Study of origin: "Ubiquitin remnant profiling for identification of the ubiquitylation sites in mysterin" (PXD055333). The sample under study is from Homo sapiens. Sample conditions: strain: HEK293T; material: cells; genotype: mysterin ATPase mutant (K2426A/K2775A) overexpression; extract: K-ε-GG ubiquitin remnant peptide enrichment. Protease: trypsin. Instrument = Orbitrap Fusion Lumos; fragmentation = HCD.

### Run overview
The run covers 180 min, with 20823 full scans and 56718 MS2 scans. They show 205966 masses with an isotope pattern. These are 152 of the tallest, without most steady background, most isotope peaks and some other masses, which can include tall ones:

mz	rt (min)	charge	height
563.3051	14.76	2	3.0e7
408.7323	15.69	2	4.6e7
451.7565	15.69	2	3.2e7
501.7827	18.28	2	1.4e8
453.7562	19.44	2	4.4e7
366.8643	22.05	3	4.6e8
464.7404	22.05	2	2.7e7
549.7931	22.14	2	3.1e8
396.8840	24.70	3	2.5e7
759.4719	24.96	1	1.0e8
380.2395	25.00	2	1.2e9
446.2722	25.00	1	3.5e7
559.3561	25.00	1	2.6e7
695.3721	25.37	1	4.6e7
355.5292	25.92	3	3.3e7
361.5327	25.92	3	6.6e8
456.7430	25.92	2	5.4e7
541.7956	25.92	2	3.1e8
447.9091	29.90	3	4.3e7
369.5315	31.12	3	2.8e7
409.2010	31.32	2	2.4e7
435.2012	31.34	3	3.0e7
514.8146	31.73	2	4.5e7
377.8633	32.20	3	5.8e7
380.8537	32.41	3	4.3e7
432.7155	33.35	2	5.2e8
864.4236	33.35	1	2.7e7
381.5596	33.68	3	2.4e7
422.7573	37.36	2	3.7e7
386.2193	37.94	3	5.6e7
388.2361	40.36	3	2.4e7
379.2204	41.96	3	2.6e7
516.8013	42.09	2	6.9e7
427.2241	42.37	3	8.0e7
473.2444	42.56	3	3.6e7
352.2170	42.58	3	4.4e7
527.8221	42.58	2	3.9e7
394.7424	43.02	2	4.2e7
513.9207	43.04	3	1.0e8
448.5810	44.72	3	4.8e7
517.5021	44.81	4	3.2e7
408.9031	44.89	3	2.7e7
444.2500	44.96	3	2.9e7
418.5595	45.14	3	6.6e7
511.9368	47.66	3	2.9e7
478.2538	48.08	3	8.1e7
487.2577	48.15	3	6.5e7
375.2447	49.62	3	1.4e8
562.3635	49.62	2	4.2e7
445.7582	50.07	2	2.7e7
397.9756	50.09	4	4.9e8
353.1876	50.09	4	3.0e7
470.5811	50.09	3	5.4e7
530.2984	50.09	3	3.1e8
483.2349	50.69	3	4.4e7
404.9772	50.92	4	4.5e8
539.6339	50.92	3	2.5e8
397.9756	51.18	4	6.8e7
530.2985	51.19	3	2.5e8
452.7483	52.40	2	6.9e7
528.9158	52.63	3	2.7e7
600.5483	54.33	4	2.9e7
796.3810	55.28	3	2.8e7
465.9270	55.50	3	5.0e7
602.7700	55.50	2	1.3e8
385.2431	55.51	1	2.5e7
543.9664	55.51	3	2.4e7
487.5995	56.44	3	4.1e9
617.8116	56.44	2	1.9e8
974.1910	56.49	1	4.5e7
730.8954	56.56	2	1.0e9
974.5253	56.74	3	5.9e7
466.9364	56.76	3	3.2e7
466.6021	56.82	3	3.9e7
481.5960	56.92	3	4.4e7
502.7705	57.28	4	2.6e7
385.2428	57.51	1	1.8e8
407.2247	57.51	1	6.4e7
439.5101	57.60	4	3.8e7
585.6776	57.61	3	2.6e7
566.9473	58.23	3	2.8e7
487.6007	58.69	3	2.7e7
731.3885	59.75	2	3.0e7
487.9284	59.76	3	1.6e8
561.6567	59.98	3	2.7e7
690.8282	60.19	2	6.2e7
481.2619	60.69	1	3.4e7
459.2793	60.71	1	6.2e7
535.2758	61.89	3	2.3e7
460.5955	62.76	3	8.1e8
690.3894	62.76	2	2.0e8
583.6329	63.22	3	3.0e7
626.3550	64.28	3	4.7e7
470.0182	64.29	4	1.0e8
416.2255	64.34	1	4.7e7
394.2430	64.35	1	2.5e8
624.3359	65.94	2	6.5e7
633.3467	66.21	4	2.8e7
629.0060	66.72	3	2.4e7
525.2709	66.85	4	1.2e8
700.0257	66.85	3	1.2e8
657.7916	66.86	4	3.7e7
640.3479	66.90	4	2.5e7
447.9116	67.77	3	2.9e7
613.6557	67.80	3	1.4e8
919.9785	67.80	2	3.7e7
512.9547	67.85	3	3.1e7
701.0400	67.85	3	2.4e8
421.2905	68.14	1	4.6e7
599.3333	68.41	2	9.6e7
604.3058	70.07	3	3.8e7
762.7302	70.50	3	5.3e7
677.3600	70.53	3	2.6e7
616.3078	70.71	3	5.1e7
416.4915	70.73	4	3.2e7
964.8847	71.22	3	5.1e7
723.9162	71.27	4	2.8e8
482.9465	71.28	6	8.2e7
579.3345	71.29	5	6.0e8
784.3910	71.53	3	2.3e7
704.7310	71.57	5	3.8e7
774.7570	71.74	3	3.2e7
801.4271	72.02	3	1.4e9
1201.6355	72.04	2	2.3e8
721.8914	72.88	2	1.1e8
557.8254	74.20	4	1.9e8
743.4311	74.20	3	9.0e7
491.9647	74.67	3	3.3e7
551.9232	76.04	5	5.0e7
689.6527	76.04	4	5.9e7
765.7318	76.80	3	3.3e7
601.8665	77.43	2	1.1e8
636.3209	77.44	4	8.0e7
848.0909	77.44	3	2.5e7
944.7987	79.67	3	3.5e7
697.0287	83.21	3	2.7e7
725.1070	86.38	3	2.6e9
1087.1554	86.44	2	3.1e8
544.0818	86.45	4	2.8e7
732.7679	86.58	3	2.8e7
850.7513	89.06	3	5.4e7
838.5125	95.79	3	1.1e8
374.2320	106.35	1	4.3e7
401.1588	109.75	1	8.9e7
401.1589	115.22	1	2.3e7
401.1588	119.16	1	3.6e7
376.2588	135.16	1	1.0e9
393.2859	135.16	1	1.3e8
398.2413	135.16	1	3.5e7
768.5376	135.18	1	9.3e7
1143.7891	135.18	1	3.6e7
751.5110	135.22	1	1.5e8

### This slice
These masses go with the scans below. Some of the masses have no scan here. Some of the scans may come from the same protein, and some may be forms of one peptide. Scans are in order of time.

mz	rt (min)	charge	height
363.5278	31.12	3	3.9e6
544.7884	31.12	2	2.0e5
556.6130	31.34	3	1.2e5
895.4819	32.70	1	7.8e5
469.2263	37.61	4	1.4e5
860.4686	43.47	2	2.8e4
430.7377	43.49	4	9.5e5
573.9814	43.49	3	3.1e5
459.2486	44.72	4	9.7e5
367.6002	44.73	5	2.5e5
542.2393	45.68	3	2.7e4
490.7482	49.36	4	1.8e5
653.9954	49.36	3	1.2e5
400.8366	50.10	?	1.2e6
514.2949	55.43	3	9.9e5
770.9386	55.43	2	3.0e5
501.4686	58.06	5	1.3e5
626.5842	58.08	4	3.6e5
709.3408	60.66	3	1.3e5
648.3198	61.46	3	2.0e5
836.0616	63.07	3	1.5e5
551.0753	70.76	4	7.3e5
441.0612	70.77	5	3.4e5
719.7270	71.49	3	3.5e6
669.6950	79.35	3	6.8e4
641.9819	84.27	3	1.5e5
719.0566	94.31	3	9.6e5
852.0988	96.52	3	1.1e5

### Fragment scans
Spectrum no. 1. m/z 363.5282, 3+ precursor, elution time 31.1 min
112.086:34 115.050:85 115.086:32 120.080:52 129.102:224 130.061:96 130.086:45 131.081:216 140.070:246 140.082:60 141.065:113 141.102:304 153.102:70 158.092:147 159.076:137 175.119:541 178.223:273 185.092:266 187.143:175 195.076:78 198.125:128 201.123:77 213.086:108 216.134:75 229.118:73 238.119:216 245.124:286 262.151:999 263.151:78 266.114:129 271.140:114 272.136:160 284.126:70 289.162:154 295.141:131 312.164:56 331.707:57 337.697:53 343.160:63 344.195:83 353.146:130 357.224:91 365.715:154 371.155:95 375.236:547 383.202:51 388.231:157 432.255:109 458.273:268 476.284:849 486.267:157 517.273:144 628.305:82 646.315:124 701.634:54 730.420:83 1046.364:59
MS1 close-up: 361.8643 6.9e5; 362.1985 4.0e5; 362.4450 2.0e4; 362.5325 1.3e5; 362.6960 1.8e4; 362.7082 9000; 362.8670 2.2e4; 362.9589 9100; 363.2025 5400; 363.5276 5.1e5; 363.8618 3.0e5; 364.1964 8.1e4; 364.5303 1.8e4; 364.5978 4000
Top hit: TK(gg)VEEVNR, secure
Protein: FYVE and coiled-coil domain-containing protein 1 (FYCO1, Q9BQS8)
Annotated peaks: 112.086 Imm-R-NH3, 158.092 y1-NH3, 175.119 y1, 272.136 y2-NH3, 289.162 y2, 344.195 b2, 388.231 y3, 517.273 y4, 628.305 y5-H2O, 646.315 y5

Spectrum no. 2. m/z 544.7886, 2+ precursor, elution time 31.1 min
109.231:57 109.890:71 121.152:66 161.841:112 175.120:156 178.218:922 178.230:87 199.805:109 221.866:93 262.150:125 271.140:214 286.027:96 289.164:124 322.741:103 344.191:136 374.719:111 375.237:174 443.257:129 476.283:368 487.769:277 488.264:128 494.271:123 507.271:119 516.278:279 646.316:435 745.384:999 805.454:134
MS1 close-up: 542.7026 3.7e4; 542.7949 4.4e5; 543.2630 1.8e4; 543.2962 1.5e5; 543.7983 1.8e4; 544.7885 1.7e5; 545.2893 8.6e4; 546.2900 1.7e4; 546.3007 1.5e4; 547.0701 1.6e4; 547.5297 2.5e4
Same neutral mass as scan 1, at another charge and at about the same time. The peaks in common include scan 1's b2, y1, y2 and y5.
Top hit: TK(gg)VEEVNR, secure
Protein: FYVE and coiled-coil domain-containing protein 1 (FYCO1, Q9BQS8)
Annotated peaks: 175.120 y1, 289.164 y2, 344.191 b2, 443.257 b3, 494.271 y7++, 646.316 y5, 745.384 y6

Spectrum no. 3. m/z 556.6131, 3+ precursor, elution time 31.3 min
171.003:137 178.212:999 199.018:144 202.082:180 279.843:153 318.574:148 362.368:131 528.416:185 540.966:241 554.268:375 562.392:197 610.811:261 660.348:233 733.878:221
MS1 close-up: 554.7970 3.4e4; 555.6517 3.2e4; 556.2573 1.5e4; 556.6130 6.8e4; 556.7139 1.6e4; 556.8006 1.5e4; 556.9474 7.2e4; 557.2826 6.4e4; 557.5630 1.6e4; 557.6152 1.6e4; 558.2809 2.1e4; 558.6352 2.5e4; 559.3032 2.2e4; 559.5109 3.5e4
Top hit: SNFVLHNK(gg)SHNEK, uncertain or SNFVLHNKSHNEK(gg), outside chance
Protein: Zinc finger protein 460 (ZNF460, Q14592)
Annotated peaks (top candidate): 202.082 b2, 554.268 y8++, 610.811 y9++, 660.348 y10++, 733.878 y11++

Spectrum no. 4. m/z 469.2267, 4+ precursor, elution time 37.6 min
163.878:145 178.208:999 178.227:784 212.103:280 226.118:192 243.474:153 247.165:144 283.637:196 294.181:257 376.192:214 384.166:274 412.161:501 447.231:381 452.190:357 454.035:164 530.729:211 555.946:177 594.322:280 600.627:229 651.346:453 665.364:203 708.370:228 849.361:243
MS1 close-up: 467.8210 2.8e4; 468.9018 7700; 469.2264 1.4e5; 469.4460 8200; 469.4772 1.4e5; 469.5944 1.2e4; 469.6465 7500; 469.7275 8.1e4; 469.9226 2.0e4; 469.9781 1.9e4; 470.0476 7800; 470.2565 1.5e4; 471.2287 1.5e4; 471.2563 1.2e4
Top hit: EYHPDKNPNAGDK(gg)FK, uncertain or EYHPDK(gg)NPNAGDKFK, uncertain
Protein: DnaJ homolog subfamily A member 2 (DNAJA2, O60884)
Annotated peaks (top candidate): 294.181 y2, 412.161 b3-H2O, 447.231 y7++, 651.346 y4, 708.370 y5

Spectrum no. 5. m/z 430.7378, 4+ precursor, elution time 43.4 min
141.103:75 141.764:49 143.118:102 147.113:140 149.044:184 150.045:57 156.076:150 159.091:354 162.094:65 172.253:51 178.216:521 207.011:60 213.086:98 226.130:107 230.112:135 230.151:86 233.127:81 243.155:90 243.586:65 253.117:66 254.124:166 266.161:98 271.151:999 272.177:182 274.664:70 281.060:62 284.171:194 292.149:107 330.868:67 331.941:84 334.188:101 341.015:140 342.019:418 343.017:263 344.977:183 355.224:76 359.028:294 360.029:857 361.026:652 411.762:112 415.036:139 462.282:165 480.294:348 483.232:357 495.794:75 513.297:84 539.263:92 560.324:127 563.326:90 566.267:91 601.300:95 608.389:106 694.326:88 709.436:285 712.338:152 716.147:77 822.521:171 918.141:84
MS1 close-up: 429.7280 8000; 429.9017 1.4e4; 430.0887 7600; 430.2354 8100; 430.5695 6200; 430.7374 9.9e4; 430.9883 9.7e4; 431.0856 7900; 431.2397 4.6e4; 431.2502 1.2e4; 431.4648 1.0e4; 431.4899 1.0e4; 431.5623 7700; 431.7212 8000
Top hit: RNPDTQWITKPVHK, secure
Protein: Large ribosomal subunit protein eL15 (RPL15, P61313)
Annotated peaks: 147.113 y1, 159.091 Imm-W, 243.155 a2, 254.124 b2-NH3, 266.161 y2-H2O, 271.151 b2, 284.171 y2, 334.188 internal PVH, 355.224 y6++, 411.762 y7++, 462.282 y4-H2O, 480.294 y4, 483.232 b4, 495.794 y8-H2O++, 560.324 y9-NH3++, 566.267 b5-H2O, 608.389 y5, 694.326 b6-H2O, 709.436 y6, 712.338 b6, 822.521 y7

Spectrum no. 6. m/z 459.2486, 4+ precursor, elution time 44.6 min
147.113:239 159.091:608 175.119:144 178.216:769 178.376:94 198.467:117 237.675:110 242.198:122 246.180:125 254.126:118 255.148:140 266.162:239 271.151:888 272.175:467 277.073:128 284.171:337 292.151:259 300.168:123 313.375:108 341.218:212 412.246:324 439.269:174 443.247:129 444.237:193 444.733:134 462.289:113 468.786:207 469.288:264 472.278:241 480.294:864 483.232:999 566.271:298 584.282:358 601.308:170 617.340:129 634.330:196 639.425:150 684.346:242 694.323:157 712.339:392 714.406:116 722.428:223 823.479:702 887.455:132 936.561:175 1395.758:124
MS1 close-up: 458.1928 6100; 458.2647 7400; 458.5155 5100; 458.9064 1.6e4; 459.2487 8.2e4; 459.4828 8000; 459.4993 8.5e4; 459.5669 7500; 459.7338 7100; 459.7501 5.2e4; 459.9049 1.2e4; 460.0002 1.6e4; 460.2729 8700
Against scan 5, the neutral mass is about 114.04 Da heavier. The peaks in common include scan 5's b2, b4, b6, y1, y2 and y4. Moved by the same mass, divided by the ion's charge: scan 5's y5 to 722.428, y6 to 823.479, y6++ to 412.246, y7 to 936.561, y7++ to 468.786.
Top hit: RNPDTQWITK(gg)PVHK, secure
Protein: Large ribosomal subunit protein eL15 (RPL15, P61313)
Annotated peaks: 147.113 y1, 159.091 Imm-W, 254.126 b2-NH3, 266.162 y2-H2O, 271.151 b2, 272.175 internal WI-CO, 284.171 y2, 300.168 internal WI, 412.246 y6++, 439.269 internal K(gg)PV, 468.786 y7++, 480.294 y4, 483.232 b4, 566.271 b5-H2O, 584.282 b5, 617.340 y9-NH3++, 684.346 a6, 694.323 b6-H2O, 712.339 b6, 722.428 y5, 823.479 y6, 936.561 y7

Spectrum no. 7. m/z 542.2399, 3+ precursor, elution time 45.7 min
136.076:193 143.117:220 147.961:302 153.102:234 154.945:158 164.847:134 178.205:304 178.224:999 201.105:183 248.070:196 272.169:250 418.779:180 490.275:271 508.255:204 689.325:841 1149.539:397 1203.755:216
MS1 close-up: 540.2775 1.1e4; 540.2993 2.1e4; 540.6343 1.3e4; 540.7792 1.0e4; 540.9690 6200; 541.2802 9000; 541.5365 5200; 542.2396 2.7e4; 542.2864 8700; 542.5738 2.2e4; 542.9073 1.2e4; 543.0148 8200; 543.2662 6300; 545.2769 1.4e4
Top hit: SC(cam)PMC(cam)QK(gg)EFAPR, probable
Protein: Fanconi anemia core complex-associated protein 20 (FAAP20, Q6NZ36)
Annotated peaks: 248.070 b2, 272.169 y2, 490.275 y4, 689.325 y10++, 1149.539 y8

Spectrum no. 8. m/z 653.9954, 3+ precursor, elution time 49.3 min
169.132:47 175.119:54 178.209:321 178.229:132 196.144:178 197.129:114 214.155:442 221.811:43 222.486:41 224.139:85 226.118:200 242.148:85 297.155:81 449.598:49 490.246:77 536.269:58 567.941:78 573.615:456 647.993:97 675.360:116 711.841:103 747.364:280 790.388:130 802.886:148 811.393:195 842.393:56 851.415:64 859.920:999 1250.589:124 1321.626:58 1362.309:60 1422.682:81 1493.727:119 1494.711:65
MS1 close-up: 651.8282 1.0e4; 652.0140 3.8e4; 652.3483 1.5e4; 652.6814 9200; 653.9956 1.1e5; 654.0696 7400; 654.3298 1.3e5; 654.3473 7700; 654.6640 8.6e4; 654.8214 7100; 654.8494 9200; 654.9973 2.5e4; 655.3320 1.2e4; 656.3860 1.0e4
Top hit: QIPQATASMK(gg)DGKWER, secure
Protein: D-3-phosphoglycerate dehydrogenase (PHGDH, O43175)
Annotated peaks: 175.119 y1, 214.155 a2, 224.139 b2-H2O, 226.118 internal PQ, 242.148 b2, 297.155 internal PQA, 490.246 y3, 573.615 y14+++, 647.993 prec-H2O+++, 675.360 y5, 711.841 y11++, 747.364 y12++, 790.388 y6, 802.886 y13-NH3++, 811.393 y13++, 851.415 y14-NH3++, 859.920 y14++, 1250.589 y9, 1321.626 y10, 1422.682 y11, 1493.727 y12

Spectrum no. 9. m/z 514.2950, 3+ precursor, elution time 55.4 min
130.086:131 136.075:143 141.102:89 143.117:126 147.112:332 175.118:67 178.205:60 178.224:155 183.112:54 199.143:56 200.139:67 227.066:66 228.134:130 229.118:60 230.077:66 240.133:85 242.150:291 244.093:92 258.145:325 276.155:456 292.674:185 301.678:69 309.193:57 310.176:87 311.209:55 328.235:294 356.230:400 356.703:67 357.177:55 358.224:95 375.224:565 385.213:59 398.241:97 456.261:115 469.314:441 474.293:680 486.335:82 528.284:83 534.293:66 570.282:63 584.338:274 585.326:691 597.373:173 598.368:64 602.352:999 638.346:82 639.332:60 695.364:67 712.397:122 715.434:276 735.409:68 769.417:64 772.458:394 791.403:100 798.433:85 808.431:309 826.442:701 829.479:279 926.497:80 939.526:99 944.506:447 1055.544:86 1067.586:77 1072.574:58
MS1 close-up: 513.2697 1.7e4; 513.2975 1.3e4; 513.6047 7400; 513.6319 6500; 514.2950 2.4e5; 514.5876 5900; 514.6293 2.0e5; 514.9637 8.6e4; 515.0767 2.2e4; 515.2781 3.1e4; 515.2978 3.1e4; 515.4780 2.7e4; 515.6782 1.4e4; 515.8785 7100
Top hit: K(gg)ILQDGGLQVVEK, secure
Protein: D-3-phosphoglycerate dehydrogenase (PHGDH, O43175)
Annotated peaks: 130.086 y1-NH3, 147.112 y1, 199.143 internal VV, 200.139 internal QV-CO, 228.134 internal QV, 229.118 internal VE, 230.077 internal DGG, 242.150 internal LQ, 244.093 internal QD, 258.145 y2-H2O, 276.155 y2, 292.674 y5-H2O++, 301.678 y5++, 328.235 a2, 356.230 b2, 356.703 b5++, 357.177 internal LQD, 358.224 y6++, 375.224 y3, 385.213 b6++, 398.241 internal GLQV, 469.314 b3, 474.293 y4, 534.293 b9++, 584.338 y5-H2O, 585.326 y5-NH3, 597.373 b4, 602.352 y5, 712.397 b5, 715.434 y6, 769.417 b6, 772.458 y7, 808.431 b7-H2O, 826.442 b7, 829.479 y8, 926.497 y9-H2O, 939.526 b8, 944.506 y9, 1055.544 y10-NH3, 1067.586 b9, 1072.574 y10

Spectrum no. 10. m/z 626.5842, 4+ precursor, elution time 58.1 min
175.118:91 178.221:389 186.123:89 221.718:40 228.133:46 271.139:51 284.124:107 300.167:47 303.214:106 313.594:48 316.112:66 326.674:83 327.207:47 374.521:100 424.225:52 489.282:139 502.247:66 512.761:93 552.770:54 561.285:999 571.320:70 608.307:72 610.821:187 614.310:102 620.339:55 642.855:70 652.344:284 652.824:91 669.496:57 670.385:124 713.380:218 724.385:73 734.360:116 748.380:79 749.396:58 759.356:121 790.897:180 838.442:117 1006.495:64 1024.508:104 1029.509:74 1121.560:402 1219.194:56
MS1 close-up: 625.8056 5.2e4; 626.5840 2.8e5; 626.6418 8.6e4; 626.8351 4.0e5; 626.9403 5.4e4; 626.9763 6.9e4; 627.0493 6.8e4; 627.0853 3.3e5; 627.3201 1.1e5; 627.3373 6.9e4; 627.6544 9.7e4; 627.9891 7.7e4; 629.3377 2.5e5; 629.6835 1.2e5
Top hit: GKEDALVTK(gg)NLVPGESVYGEKR, probable
Protein: rRNA 2'-O-methyltransferase fibrillarin (FBL, P22087)
Annotated peaks: 175.118 y1, 186.123 b2, 228.133 internal NL, 284.124 internal PGE, 303.214 y2, 316.112 internal EDA, 326.674 y5++, 374.521 y10+++, 489.282 y4, 512.761 y9++, 552.770 y10-NH3++, 561.285 y10++, 571.320 internal TK(gg)NL, 610.821 y11++, 614.310 b6, 652.344 y5, 713.380 b7, 724.385 y13++, 734.360 b20+++, 838.442 y7, 1006.495 y9-H2O, 1024.508 y9, 1121.560 y10

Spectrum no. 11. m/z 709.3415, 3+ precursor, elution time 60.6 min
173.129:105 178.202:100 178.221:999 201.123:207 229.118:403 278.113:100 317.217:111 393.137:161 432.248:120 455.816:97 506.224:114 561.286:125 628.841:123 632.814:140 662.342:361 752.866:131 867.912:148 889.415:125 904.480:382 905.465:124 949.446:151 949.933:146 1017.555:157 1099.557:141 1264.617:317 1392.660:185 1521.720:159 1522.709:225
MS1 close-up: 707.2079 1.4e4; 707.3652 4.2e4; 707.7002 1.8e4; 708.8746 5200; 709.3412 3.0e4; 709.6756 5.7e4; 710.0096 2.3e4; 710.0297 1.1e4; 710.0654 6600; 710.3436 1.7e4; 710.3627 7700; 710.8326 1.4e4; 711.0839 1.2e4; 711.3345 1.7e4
Top hit: IDYNVEQSC(cam)IK(gg)TEDGLK, secure
Protein: Syntaxin-16 (STX16, O14662)
Annotated peaks: 201.123 a2, 229.118 b2, 278.113 internal YN, 317.217 y3, 393.137 internal DYN, 432.248 y4, 506.224 b4, 561.286 y5, 632.814 y10++, 662.342 y6, 867.912 y14++, 904.480 y7, 949.446 y15++, 1017.555 y8, 1264.617 y10, 1392.660 y11, 1521.720 y12

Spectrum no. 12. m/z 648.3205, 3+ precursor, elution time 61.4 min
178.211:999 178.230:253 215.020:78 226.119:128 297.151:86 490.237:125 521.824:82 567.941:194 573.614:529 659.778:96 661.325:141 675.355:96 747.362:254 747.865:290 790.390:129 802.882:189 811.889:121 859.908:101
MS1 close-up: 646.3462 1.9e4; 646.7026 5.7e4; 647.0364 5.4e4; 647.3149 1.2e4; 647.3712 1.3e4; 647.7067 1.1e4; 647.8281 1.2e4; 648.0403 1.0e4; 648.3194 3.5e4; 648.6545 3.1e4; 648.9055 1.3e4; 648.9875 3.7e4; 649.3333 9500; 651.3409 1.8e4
Compared with scan 8, the neutral mass is about 17.02 Da lighter. Recurring here: scan 8's y3, y5, y6, y12++, y14++ and y14+++.
Top hit: (pyro)-QIPQATASMK(gg)DGKWER, probable
Protein: D-3-phosphoglycerate dehydrogenase (PHGDH, O43175)
Annotated peaks: 490.237 y3, 573.614 y14+++, 661.325 y10++, 675.355 y5, 747.362 y12++, 747.865 y12++ isotope, 790.390 y6, 802.882 y13-NH3++, 811.889 b14-NH3++, 859.908 y14++

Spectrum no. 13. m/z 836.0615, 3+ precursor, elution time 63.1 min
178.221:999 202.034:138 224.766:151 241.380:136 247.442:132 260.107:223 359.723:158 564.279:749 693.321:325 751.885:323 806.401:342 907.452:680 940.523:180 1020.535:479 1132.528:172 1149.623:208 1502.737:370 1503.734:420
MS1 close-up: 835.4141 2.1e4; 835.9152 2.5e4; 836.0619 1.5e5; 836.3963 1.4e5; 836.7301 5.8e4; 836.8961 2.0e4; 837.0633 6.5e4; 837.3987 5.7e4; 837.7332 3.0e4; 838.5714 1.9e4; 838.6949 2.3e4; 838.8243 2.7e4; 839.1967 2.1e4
Top hit: MQQENMK(gg)PQEQLTLEPYER, probable
Protein: rRNA 2'-O-methyltransferase fibrillarin (FBL, P22087)
Annotated peaks: 260.107 b2, 564.279 y4, 693.321 y5, 751.885 y12++, 806.401 y6, 907.452 y7, 1020.535 y8, 1502.737 y12, 1503.734 y12 isotope

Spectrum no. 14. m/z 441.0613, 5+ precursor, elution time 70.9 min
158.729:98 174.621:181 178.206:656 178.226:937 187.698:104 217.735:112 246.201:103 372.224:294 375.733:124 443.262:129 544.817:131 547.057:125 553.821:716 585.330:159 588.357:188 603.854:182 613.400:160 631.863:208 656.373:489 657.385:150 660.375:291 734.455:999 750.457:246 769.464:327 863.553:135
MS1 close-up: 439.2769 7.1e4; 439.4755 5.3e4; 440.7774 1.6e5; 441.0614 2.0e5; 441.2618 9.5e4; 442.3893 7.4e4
Top hit: SK(gg)LAAAILGGVDQIHIKPGAK, secure
Protein: rRNA 2'-O-methyltransferase fibrillarin (FBL, P22087)
Annotated peaks: 372.224 y4, 375.733 y7++, 443.262 b3, 544.817 y10-H2O++, 553.821 y10++, 585.330 b5, 613.400 y6, 631.863 y12++, 656.373 b6, 660.375 y13++, 750.457 y7, 769.464 b7, 863.553 y8

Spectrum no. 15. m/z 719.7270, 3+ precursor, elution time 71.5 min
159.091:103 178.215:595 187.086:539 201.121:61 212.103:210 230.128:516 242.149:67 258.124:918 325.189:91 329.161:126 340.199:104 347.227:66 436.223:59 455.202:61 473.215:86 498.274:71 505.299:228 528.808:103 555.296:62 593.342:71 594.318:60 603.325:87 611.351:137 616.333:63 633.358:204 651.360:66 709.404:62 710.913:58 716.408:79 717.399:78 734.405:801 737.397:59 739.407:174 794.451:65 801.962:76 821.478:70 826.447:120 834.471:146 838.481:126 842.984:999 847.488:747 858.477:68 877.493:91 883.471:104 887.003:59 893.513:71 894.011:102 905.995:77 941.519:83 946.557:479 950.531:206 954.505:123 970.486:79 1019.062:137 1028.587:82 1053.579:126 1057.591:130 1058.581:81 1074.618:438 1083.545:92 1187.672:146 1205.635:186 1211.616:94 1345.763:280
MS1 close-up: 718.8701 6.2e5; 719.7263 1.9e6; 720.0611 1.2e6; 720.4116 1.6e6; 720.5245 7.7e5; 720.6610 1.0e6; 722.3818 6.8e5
Top hit: AWAGSPK(gg)GTIQVITQGTSLK, secure
Protein: D-3-phosphoglycerate dehydrogenase (PHGDH, O43175)
Annotated peaks: 159.091 Imm-W, 201.121 internal SL, 230.128 a2, 242.149 internal IQ, 258.124 b2, 329.161 b3, 340.199 internal PK(gg), 347.227 y3, 455.202 b5-H2O, 473.215 b5, 505.299 y5, 528.808 y10-H2O++, 611.351 internal PK(gg)GTI, 616.333 y6-NH3, 633.358 y6, 734.405 y7, 739.407 internal PK(gg)GTIQ, 794.451 y14++, 834.471 y15-NH3++, 842.984 y15++, 847.488 y8, 877.493 y16-H2O++, 941.519 y18-H2O++, 946.557 y9, 950.531 y18++, 1057.591 y10-NH3, 1074.618 y10, 1211.616 b11, 1345.763 y13

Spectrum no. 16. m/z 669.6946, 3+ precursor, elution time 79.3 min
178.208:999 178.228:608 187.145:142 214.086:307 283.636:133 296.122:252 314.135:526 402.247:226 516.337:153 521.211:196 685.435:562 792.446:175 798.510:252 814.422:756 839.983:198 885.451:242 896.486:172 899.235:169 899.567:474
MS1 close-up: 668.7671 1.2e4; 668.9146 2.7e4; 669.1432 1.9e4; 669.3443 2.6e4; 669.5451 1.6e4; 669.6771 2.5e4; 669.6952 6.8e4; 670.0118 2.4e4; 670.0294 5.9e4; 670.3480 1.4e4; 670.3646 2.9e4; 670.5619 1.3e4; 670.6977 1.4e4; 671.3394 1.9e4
Top hit: FM(ox)GTELNGK(gg)TLGILGLGR, uncertain
Protein: D-3-phosphoglycerate dehydrogenase (PHGDH, O43175), if the peptide is right
Annotated peaks: 402.247 y4, 685.435 y7, 798.510 y8, 899.567 y9

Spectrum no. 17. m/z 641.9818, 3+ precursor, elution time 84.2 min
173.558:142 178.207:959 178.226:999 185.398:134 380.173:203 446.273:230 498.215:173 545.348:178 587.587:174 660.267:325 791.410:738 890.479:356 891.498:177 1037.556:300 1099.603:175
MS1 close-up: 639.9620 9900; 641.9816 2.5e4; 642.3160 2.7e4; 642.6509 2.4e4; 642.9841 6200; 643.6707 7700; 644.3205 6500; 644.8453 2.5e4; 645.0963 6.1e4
Top hit: C(cam)GEEIAVQFVDMVK(gg)GK, probable or C(cam)GEEIAVQFVDMVKGK(gg), outside chance
Protein: D-3-phosphoglycerate dehydrogenase (PHGDH, O43175)
Annotated peaks (top candidate): 446.273 y3, 660.267 b6, 791.410 y6, 890.479 y7, 1037.556 y8

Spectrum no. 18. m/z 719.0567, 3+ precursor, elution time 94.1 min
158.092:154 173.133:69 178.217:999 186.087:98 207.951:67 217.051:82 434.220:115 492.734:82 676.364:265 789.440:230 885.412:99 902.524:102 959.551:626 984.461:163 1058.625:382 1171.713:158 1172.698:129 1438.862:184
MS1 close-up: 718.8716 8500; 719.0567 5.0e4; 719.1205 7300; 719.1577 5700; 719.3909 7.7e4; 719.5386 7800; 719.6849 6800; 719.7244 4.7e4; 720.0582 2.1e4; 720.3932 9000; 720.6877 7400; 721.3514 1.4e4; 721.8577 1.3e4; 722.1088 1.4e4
Top hit: NAGNC(cam)LSPAVIVGLLK(gg)EASK, probable
Protein: D-3-phosphoglycerate dehydrogenase (PHGDH, O43175)
Annotated peaks: 158.092 a2, 186.087 b2, 434.220 y4, 676.364 y5, 789.440 y6, 902.524 y7, 959.551 y8, 984.461 b10, 1058.625 y9, 1171.713 y10, 1438.862 y13

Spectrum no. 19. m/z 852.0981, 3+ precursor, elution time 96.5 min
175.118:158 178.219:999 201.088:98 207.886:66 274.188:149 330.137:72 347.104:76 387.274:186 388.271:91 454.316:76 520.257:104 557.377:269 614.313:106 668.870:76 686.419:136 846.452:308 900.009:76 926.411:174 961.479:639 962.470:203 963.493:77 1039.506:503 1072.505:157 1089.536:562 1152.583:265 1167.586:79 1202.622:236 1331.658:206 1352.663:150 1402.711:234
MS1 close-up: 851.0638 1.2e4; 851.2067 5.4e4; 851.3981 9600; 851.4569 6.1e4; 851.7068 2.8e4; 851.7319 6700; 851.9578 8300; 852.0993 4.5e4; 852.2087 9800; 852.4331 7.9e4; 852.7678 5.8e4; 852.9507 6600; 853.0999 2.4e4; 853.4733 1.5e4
Top hit: (pyro)-QNLSK(gg)EELIAELQDC(cam)EGLIVR, secure
Protein: D-3-phosphoglycerate dehydrogenase (PHGDH, O43175)
Annotated peaks: 175.118 y1, 201.088 internal AE, 274.188 y2, 347.104 internal C(cam)EG, 387.274 y3, 520.257 b8++, 557.377 y5, 614.313 internal K(gg)EEL, 686.419 y6, 846.452 y7, 926.411 b7, 961.479 y8, 1039.506 b8, 1072.505 y9-NH3, 1089.536 y9, 1152.583 b9, 1202.622 y10, 1331.658 y11, 1352.663 b11, 1402.711 y12

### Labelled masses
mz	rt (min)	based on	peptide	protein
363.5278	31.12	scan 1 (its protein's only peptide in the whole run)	TK(gg)VEEVNR	FYCO1 (rests on one peptide)
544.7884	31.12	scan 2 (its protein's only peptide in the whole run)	TK(gg)VEEVNR	FYCO1 (rests on one peptide)
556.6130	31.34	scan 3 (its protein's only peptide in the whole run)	SNFVLHNK(gg)SHNEK (site uncertain)	ZNF460 (rests on one peptide)
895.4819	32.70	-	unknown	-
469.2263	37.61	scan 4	EYHPDKNPNAGDK(gg)FK (site uncertain)	DNAJA2
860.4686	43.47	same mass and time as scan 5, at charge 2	RNPDTQWITKPVHK	RPL15
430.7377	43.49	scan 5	RNPDTQWITKPVHK	RPL15
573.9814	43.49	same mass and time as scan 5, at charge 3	RNPDTQWITKPVHK	RPL15
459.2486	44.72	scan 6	RNPDTQWITK(gg)PVHK	RPL15
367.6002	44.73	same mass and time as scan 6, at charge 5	RNPDTQWITK(gg)PVHK	RPL15
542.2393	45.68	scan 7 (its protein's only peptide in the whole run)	SC(cam)PMC(cam)QK(gg)EFAPR	FAAP20 (rests on one peptide)
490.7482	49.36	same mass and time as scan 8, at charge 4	QIPQATASMK(gg)DGKWER	PHGDH
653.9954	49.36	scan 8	QIPQATASMK(gg)DGKWER	PHGDH
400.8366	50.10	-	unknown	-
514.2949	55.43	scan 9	K(gg)ILQDGGLQVVEK	PHGDH
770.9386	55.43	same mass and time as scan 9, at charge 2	K(gg)ILQDGGLQVVEK	PHGDH
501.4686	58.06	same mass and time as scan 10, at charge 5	GKEDALVTK(gg)NLVPGESVYGEKR	FBL
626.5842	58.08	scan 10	GKEDALVTK(gg)NLVPGESVYGEKR	FBL
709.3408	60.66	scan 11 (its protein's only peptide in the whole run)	IDYNVEQSC(cam)IK(gg)TEDGLK	STX16 (rests on one peptide)
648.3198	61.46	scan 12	(pyro)-QIPQATASMK(gg)DGKWER	PHGDH
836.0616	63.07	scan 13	MQQENMK(gg)PQEQLTLEPYER	FBL
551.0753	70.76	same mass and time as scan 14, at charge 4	SK(gg)LAAAILGGVDQIHIKPGAK	FBL
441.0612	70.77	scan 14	SK(gg)LAAAILGGVDQIHIKPGAK	FBL
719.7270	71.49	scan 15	AWAGSPK(gg)GTIQVITQGTSLK	PHGDH
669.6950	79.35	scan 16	FM(ox)GTELNGK(gg)TLGILGLGR (uncertain)	PHGDH, if the peptide is right
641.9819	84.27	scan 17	C(cam)GEEIAVQFVDMVK(gg)GK (site uncertain)	PHGDH
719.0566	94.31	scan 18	NAGNC(cam)LSPAVIVGLLK(gg)EASK	PHGDH
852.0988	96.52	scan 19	(pyro)-QNLSK(gg)EELIAELQDC(cam)EGLIVR	PHGDH

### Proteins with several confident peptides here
- Scans 8, 9, 12, 15, 17, 18 and 19: 6 peptides of D-3-phosphoglycerate dehydrogenase (PHGDH, O43175). These scans cover residues 21-54, 120-135, 295-310 and 345-384 of its 533 residues. Scan 16 may belong here too.
- Scans 10, 13 and 14: 3 peptides of rRNA 2'-O-methyltransferase fibrillarin (FBL, P22087). These scans cover residues 101-122, 142-162 and 286-304 of its 321 residues.